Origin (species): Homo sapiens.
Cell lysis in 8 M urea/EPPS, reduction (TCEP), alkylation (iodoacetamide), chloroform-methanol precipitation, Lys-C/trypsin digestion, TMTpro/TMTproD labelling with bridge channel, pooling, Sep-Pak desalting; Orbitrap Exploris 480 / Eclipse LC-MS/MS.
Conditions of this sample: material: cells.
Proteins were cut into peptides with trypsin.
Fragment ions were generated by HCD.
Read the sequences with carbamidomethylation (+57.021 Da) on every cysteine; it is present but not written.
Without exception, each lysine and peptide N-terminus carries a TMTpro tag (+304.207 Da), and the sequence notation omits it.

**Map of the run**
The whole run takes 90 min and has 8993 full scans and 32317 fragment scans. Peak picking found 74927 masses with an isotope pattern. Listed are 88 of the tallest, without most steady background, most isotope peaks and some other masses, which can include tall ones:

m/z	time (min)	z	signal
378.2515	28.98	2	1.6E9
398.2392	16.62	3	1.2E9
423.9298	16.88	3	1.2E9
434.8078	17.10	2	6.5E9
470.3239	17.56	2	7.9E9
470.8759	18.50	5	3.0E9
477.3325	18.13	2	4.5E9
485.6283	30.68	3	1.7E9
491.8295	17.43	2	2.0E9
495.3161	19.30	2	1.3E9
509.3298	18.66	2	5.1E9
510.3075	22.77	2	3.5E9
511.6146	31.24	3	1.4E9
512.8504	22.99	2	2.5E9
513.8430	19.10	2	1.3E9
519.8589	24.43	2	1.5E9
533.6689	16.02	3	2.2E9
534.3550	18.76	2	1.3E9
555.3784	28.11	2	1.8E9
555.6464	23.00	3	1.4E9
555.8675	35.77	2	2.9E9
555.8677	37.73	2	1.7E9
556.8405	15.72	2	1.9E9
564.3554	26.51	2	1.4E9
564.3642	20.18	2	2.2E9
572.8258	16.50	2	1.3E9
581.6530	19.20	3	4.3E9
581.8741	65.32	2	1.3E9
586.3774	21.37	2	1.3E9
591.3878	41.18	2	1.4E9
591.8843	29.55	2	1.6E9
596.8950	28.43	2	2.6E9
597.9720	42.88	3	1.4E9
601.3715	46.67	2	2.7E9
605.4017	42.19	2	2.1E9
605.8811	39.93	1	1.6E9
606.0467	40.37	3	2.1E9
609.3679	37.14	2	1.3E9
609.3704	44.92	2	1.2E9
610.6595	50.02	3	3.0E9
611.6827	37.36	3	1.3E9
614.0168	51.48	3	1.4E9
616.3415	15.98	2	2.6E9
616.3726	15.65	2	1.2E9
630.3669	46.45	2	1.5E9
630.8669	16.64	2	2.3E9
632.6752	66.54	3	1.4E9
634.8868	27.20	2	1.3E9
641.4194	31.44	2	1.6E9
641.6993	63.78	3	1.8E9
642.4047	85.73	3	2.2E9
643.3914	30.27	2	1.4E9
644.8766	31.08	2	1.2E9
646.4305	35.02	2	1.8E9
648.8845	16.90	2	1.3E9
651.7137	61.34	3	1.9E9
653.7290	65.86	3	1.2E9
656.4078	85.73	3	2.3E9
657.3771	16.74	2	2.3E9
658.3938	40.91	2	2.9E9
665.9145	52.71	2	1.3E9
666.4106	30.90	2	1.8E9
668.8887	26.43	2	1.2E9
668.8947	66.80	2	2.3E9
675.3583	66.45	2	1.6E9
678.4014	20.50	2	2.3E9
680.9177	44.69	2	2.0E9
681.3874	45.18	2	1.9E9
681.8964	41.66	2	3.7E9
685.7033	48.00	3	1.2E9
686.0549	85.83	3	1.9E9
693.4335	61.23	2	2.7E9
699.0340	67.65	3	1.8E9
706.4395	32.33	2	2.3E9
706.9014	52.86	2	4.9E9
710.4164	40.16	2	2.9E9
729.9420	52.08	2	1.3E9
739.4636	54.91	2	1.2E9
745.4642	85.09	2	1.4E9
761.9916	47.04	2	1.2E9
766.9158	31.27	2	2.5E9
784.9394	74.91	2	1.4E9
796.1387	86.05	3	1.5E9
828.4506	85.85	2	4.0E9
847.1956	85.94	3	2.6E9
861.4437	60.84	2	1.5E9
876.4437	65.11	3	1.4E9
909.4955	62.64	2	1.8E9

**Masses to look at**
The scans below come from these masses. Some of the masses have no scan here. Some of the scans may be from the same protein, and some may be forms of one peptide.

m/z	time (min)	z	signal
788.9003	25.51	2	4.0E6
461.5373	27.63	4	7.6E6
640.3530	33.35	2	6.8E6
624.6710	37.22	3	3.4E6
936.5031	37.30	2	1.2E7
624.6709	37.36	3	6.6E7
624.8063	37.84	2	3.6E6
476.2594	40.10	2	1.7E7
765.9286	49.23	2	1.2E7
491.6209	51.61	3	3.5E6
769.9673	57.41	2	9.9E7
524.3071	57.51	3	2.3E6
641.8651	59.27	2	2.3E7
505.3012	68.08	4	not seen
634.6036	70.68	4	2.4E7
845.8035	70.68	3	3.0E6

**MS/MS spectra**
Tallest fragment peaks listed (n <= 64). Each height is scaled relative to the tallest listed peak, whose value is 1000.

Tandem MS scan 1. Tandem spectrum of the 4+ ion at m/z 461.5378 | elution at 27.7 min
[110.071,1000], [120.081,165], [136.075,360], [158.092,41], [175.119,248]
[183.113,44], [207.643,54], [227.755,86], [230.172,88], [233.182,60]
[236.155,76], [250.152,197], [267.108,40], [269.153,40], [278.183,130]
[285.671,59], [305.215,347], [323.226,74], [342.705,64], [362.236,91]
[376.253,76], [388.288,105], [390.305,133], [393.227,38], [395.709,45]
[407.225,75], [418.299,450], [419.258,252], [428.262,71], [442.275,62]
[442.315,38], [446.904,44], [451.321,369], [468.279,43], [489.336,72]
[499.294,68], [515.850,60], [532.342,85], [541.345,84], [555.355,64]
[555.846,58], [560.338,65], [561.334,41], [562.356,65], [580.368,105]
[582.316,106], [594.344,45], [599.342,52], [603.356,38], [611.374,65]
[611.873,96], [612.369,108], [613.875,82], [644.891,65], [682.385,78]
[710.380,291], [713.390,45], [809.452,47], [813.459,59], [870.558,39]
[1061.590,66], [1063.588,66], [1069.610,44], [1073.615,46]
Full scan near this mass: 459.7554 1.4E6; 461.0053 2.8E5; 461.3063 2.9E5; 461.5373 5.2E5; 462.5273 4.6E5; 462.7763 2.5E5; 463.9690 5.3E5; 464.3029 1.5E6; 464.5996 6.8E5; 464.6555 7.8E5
Annotation: 110.071 -> imm. H; 120.081 -> imm. F; 278.183 -> b2 2+; 305.215 -> cleaved tag; 342.705 -> b3 2+; 390.305 -> a1; 407.225 -> b4 2+; 418.299 -> b1; 442.315 -> y2 2+; 451.321 -> y1; 515.850 -> y3 2+; 555.355 -> b2; 580.368 -> y4 2+; 644.891 -> y5 2+
Peptide candidates:
1. IHEEFKK (confidence 99%)
Protein: MARVEL domain-containing protein 2 (MARVELD2, Q8N4S9)

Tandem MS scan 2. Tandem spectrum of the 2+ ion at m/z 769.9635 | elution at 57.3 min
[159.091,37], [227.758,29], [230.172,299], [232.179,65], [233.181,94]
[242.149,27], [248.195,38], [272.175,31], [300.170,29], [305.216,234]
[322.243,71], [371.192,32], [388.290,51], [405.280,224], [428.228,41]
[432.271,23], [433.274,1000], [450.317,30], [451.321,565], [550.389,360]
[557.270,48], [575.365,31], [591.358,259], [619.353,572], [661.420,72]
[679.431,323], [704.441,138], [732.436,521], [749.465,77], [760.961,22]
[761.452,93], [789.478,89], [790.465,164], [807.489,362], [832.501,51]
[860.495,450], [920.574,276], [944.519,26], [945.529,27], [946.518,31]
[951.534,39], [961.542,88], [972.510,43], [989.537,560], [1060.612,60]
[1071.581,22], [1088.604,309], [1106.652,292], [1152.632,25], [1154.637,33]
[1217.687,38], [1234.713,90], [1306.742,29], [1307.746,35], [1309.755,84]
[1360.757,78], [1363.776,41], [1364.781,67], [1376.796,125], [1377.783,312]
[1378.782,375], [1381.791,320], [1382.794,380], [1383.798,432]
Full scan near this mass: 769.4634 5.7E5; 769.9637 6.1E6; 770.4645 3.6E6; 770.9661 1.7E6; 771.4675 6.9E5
Annotation: 159.091 -> imm. W; 242.149 -> internal LQ; 272.175 -> internal WL-CO; 300.170 -> internal WL; 305.216 -> cleaved tag; 371.192 -> internal LQE; 405.280 -> a1; 428.228 -> internal WLQ; 433.274 -> b1; 451.321 -> y1; 550.389 -> y2; 557.270 -> internal WLQE; 591.358 -> a2; 619.353 -> b2; 661.420 -> y3-H2O; 679.431 -> y3; 704.441 -> a3; 732.436 -> b3; 760.961 -> precursor-H2O 2+; 761.452 -> precursor-NH3 2+; 789.478 -> y4-H2O; 790.465 -> y4-NH3; 807.489 -> y4; 832.501 -> a4; 860.495 -> b4; 920.574 -> y5; 961.542 -> a5; 972.510 -> b5-NH3; 989.537 -> b5; 1060.612 -> a6; 1071.581 -> b6-NH3; 1088.604 -> b6; 1106.652 -> y6
Peptide candidates:
1. QWLQEVK (confidence 99%)
Protein: Aspartate aminotransferase, mitochondrial (GOT2, P00505)

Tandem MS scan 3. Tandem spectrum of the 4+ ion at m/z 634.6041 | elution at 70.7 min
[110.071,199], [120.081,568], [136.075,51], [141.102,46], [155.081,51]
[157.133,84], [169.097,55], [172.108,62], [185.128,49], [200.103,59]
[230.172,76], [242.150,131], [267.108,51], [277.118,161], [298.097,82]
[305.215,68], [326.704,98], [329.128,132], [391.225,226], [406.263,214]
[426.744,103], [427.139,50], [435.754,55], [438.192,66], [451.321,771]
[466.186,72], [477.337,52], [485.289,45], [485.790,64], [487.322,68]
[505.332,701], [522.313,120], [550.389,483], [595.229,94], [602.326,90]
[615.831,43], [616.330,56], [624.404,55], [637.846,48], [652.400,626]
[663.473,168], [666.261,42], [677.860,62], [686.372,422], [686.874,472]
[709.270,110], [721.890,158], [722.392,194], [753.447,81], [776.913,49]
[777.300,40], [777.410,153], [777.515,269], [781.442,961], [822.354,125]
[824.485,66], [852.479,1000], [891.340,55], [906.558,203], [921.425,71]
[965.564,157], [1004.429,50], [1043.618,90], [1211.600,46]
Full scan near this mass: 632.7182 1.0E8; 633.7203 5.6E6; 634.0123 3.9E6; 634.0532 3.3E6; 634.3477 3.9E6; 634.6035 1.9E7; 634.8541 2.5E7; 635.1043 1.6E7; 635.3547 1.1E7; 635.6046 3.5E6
Annotation: 110.071 -> imm. H; 120.081 -> imm. F; 141.102 -> internal AP-CO; 157.133 -> internal AL-CO; 169.097 -> internal AP; 172.108 -> internal QA-CO; 185.128 -> internal AL; 200.103 -> internal QA; 242.150 -> internal LQ; 267.108 -> internal HE; 277.118 -> internal FE; 298.097 -> internal CH; 305.215 -> cleaved tag; 329.128 -> internal PAC; 406.263 -> b1; 427.139 -> internal CHE; 451.321 -> y1; 466.186 -> internal PACH; 477.337 -> a2; 487.322 -> b2-H2O; 505.332 -> b2; 522.313 -> y6 2+; 550.389 -> y2; 595.229 -> internal PACHE; 602.326 -> y7 2+; 624.404 -> a3; 637.846 -> y8 2+; 652.400 -> b3; 663.473 -> y3; 677.860 -> y9-NH3 2+; 686.372 -> y9 2+; 686.874 -> y9 2+ isotope; 709.270 -> internal PACHEN; 721.890 -> y10 2+; 722.392 -> y10 2+ isotope; 753.447 -> a4; 776.913 -> y11-H2O 2+; 777.410 -> y11-NH3 2+; 777.515 -> y4; 781.442 -> b4; 824.485 -> a5; 852.479 -> b5; 906.558 -> y5; 965.564 -> b6; 1043.618 -> y6
Peptide candidates:
1. TVFEALQAPACHENLVK (confidence 99%)
Protein: AP-2 complex subunit alpha-2 (AP2A2, O94973)

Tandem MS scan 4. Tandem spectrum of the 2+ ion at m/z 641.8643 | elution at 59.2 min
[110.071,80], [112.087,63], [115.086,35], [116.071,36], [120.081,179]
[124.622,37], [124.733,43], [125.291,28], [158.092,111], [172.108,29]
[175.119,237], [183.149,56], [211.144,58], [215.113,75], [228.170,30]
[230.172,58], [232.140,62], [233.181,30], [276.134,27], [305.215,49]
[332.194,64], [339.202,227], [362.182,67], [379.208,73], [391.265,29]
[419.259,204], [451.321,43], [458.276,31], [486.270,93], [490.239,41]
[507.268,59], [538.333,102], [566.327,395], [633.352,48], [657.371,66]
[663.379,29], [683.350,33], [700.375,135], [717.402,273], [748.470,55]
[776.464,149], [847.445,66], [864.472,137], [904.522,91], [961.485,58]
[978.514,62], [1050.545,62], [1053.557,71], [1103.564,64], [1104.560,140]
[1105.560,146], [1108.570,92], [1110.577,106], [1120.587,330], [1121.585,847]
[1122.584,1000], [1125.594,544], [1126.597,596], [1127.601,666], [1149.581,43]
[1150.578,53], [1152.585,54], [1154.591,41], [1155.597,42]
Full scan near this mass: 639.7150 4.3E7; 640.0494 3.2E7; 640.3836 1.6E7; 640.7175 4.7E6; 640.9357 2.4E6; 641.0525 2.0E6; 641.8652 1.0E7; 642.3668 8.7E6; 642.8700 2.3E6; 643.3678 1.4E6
Annotation: 112.087 -> imm. R-NH3; 120.081 -> imm. F; 158.092 -> y1-NH3; 175.119 -> y1; 215.113 -> y2-NH3; 232.140 -> y2; 305.215 -> cleaved tag; 339.202 -> internal PLQ; 362.182 -> y3-NH3; 379.208 -> y3; 391.265 -> a1; 419.259 -> b1; 486.270 -> internal FPLQ; 490.239 -> y4-NH3; 507.268 -> y4; 538.333 -> a2; 566.327 -> b2; 633.352 -> precursor-NH3 2+; 663.379 -> b3; 700.375 -> y6-NH3; 717.402 -> y6; 748.470 -> a4; 776.464 -> b4; 847.445 -> y7-NH3; 864.472 -> y7; 904.522 -> b5
Peptide candidates:
1. NFPLQFGR (confidence 99%)
Protein: CWF19-like protein 1 (CWF19L1, Q69YN2)

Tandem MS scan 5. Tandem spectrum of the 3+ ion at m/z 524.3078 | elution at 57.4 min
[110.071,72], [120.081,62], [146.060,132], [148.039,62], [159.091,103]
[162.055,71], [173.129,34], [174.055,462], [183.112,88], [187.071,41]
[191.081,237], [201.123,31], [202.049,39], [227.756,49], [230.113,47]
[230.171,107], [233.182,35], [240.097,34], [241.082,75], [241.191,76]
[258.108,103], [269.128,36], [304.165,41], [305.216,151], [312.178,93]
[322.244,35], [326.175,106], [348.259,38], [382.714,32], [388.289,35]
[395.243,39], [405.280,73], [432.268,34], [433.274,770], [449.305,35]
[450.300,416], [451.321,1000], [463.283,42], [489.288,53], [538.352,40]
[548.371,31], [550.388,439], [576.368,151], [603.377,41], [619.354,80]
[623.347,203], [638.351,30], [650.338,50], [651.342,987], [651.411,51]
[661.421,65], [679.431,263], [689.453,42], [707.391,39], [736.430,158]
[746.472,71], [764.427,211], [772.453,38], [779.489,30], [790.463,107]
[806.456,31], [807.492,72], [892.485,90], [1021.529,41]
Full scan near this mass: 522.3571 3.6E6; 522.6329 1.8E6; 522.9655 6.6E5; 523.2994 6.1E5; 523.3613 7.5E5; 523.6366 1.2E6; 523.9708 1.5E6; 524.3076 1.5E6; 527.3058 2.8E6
Against scan 2, this peptide measures about 31.99 Da heavier. Shared peaks include scan 2's b1, y1, y2, y3 and y4. Moved by the same mass: scan 2's b2 to 651.342, b3 to 764.427, b4 to 892.485, b5 to 1021.529.
Annotation: 159.091 -> imm. W; 230.113 -> internal QE-CO; 240.097 -> internal QE-H2O; 258.108 -> internal QE; 305.216 -> cleaved tag; 395.243 -> y4-H2O 2+; 405.280 -> a1; 433.274 -> b1; 451.321 -> y1; 550.388 -> y2; 623.347 -> a2; 651.342 -> b2; 661.421 -> y3-H2O; 679.431 -> y3; 736.430 -> a3; 764.427 -> b3; 790.463 -> y4-NH3; 807.492 -> y4; 892.485 -> b4; 1021.529 -> b5
Peptide candidates:
1. QW[Dioxidation]LQEVK (confidence 90%)
Protein: Aspartate aminotransferase, mitochondrial (GOT2, P00505)

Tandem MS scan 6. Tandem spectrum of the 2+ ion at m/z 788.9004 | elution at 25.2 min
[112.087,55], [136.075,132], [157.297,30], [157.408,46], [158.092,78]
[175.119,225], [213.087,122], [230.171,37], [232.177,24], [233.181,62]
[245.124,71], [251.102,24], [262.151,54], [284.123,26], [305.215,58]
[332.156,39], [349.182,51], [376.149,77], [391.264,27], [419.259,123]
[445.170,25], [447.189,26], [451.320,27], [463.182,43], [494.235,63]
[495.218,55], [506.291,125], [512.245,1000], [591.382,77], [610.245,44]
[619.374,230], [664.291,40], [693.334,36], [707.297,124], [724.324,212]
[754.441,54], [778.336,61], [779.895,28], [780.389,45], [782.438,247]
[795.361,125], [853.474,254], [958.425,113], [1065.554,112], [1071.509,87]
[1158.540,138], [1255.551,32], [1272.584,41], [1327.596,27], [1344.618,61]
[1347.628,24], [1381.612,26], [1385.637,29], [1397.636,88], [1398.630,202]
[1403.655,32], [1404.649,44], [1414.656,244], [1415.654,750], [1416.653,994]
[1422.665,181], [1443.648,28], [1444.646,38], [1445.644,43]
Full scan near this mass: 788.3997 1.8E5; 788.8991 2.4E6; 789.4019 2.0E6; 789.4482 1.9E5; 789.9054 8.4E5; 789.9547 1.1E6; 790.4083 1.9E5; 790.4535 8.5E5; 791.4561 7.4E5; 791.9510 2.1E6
Annotation: 112.087 -> imm. R-NH3; 136.075 -> imm. Y; 158.092 -> y1-NH3; 175.119 -> y1; 213.087 -> internal PD; 245.124 -> y2-NH3; 251.102 -> internal YS; 262.151 -> y2; 284.123 -> internal APD; 305.215 -> cleaved tag; 332.156 -> y3-NH3; 349.182 -> y3; 376.149 -> internal PDY; 391.264 -> a1; 419.259 -> b1; 447.189 -> internal YAPD; 463.182 -> internal PDYS; 494.235 -> y4-H2O; 495.218 -> y4-NH3; 506.291 -> b2; 512.245 -> y4; 591.382 -> a3; 610.245 -> y5-NH3; 619.374 -> b3; 707.297 -> y6-NH3; 724.324 -> y6; 754.441 -> a4; 778.336 -> y7-NH3; 779.895 -> precursor-H2O 2+; 780.389 -> precursor-NH3 2+; 782.438 -> b4; 795.361 -> y7; 853.474 -> b5; 958.425 -> y8; 1065.554 -> b7; 1071.509 -> y9; 1158.540 -> y10
Peptide candidates:
1. NSLYAPDYSSR (confidence 99%)
Protein: CBY1-interacting BAR domain-containing protein 1 (CIBAR1, A1XBS5)

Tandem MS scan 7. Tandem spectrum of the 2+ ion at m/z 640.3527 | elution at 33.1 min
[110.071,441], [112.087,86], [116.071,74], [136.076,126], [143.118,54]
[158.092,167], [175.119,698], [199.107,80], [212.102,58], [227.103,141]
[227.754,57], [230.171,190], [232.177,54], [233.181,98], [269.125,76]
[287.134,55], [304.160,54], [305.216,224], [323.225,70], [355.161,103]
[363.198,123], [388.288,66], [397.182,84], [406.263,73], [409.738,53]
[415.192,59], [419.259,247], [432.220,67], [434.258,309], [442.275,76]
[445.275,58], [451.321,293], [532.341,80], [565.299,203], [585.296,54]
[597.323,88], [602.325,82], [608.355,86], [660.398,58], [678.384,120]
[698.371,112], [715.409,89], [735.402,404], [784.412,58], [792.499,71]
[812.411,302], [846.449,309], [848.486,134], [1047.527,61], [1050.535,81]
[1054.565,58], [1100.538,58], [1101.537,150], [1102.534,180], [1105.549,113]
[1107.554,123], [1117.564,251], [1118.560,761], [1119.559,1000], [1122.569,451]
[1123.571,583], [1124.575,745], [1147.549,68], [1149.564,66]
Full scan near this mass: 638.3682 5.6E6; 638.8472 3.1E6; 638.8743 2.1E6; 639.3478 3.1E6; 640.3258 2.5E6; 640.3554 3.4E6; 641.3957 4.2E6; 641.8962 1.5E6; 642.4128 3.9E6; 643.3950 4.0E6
Annotation: 112.087 -> imm. R-NH3; 158.092 -> y1-NH3; 175.119 -> y1; 287.134 -> y2-NH3; 304.160 -> y2; 305.216 -> cleaved tag; 406.263 -> a1; 415.192 -> y3-NH3; 432.220 -> y3; 434.258 -> b1; 565.299 -> b2; 585.296 -> y5-NH3; 602.325 -> y5; 678.384 -> b3; 715.409 -> y6; 735.402 -> b4; 846.449 -> y7; 848.486 -> b5
Peptide candidates:
1. EMIGLQER (confidence 99%)
Protein: Afadin- and alpha-actinin-binding protein (SSX2IP, Q9Y2D8)

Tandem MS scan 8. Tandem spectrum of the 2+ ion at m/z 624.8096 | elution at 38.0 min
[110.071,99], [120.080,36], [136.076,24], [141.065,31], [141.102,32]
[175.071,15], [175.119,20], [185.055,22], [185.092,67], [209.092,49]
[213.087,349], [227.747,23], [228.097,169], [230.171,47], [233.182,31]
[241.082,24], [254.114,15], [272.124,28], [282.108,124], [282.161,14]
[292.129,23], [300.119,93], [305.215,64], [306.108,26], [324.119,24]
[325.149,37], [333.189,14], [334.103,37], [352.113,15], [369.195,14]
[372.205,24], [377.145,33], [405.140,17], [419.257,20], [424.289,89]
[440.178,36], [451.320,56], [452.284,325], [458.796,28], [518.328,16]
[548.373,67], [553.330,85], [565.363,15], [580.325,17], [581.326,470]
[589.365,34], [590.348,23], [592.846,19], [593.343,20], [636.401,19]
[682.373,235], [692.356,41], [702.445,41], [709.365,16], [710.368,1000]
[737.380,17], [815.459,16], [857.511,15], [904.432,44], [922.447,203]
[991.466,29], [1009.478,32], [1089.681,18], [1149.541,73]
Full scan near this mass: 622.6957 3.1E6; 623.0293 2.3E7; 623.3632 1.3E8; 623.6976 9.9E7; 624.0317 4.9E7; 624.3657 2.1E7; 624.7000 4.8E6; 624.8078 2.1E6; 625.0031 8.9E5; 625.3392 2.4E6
Annotation: nothing assigned
Peptide candidates: unknown

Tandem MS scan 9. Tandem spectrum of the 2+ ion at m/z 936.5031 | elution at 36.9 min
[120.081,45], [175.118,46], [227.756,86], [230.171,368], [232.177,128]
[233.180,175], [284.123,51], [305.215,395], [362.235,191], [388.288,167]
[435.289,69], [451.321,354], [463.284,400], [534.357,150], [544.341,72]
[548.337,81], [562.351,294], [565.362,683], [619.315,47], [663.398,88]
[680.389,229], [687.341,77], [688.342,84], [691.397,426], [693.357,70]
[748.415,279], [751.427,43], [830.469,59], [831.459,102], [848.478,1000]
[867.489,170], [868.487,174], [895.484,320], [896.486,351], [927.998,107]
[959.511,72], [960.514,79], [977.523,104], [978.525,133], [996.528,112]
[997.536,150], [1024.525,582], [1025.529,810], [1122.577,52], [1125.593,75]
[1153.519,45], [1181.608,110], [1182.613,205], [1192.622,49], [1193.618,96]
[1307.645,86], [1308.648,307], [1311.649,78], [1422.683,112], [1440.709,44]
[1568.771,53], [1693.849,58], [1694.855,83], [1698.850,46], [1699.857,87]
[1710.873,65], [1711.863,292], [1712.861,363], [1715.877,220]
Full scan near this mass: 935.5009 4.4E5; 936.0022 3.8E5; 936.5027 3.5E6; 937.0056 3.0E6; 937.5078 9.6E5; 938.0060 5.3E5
Annotation: 120.081 -> imm. F; 284.123 -> internal PAD; 305.215 -> cleaved tag; 362.235 -> b1; 435.289 -> a2; 451.321 -> y1; 463.284 -> b2; 534.357 -> a3; 544.341 -> b3-H2O; 548.337 -> y2-NH3; 562.351 -> b3; 565.362 -> y2; 663.398 -> a4; 680.389 -> y3; 691.397 -> b4; 748.415 -> b5; 751.427 -> y4; 830.469 -> y5-H2O; 831.459 -> y5-NH3; 848.478 -> y5; 867.489 -> a6; 868.487 -> a6 isotope; 895.484 -> b6; 896.486 -> b6 isotope; 927.998 -> precursor-NH3 2+; 959.511 -> y6-H2O; 960.514 -> y6-H2O isotope; 977.523 -> y6; 996.528 -> a7; 1024.525 -> b7; 1181.608 -> y8; 1192.622 -> b9; 1307.645 -> b10
Peptide candidates:
1. GTVEGFEPADNK (confidence 99%)
Protein: Signal recognition particle 14 kDa protein (SRP14, P37108)

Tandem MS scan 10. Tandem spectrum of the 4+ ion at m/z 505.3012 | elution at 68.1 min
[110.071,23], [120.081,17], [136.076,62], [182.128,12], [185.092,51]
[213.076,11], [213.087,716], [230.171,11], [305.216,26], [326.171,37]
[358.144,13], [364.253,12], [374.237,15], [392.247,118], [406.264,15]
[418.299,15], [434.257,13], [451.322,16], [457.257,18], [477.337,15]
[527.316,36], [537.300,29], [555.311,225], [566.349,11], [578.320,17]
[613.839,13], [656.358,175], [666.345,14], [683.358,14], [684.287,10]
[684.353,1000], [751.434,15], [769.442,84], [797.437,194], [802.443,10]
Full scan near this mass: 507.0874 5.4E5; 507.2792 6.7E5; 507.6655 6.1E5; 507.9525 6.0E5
Annotation: 110.071 -> imm. H; 305.216 -> cleaved tag; 418.299 -> b1; 451.322 -> y1; 457.257 -> b5 2+; 566.349 -> y2; 578.320 -> b7 2+; 613.839 -> b8 2+
Peptide candidates:
1. LTQEHIEALLDK (confidence 90%)
Protein: Serine/threonine-protein kinase B-raf (BRAF, P15056)

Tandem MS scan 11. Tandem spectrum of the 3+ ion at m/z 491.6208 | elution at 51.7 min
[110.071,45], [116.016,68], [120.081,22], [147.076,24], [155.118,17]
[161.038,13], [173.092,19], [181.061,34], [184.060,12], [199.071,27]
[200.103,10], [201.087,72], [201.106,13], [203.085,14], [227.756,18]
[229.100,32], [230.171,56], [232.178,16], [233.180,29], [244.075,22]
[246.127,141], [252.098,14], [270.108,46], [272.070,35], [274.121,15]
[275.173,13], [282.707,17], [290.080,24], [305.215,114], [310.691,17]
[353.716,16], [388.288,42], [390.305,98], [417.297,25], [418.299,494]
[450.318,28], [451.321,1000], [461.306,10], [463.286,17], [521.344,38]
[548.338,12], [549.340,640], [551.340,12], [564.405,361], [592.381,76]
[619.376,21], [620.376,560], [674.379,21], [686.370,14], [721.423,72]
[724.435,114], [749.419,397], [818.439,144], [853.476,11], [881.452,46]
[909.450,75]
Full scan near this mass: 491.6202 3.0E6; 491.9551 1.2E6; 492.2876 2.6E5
Annotation: 173.092 -> internal AE-CO; 201.087 -> internal AE; 203.085 -> internal MA; 246.127 -> internal CL-CO; 272.070 -> internal EC-H2O; 274.121 -> internal CL; 282.707 -> y2 2+; 290.080 -> internal EC; 305.215 -> cleaved tag; 390.305 -> a1; 418.299 -> b1; 451.321 -> y1; 521.344 -> a2; 549.340 -> b2; 564.405 -> y2; 592.381 -> a3; 620.376 -> b3; 721.423 -> a4; 724.435 -> y3; 749.419 -> b4; 853.476 -> y4; 881.452 -> a5; 909.450 -> b5
Peptide candidates:
1. LMAECLK (confidence 99%)
Protein: Serine/threonine-protein kinase B-raf (BRAF, P15056)

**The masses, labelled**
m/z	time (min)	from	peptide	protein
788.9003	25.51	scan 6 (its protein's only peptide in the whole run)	NSLYAPDYSSR	CIBAR1 (rests on one peptide)
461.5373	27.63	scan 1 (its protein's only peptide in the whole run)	IHEEFKK	MARVELD2 (rests on one peptide)
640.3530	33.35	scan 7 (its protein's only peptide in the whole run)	EMIGLQER	SSX2IP (rests on one peptide)
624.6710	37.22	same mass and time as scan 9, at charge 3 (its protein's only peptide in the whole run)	GTVEGFEPADNK	SRP14 (rests on one peptide)
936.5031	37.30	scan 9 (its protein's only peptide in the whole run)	GTVEGFEPADNK	SRP14 (rests on one peptide)
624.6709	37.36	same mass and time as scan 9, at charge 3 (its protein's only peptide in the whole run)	GTVEGFEPADNK	SRP14 (rests on one peptide)
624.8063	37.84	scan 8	not assigned	-
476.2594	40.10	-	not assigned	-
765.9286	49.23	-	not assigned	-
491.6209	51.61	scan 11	LMAECLK	BRAF
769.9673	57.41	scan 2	QWLQEVK	GOT2
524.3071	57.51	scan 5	QW[Dioxidation]LQEVK	GOT2
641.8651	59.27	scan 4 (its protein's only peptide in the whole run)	NFPLQFGR	CWF19L1 (rests on one peptide)
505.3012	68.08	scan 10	LTQEHIEALLDK	BRAF
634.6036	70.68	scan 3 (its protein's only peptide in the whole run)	TVFEALQAPACHENLVK	AP2A2 (rests on one peptide)
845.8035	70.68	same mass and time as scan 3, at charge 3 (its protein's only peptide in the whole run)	TVFEALQAPACHENLVK	AP2A2 (rests on one peptide)

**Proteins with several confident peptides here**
- Scans 10 and 11: 2 peptides of Serine/threonine-protein kinase B-raf (BRAF, P15056). These scans cover residues 56-67 and 692-698 of its 766 residues.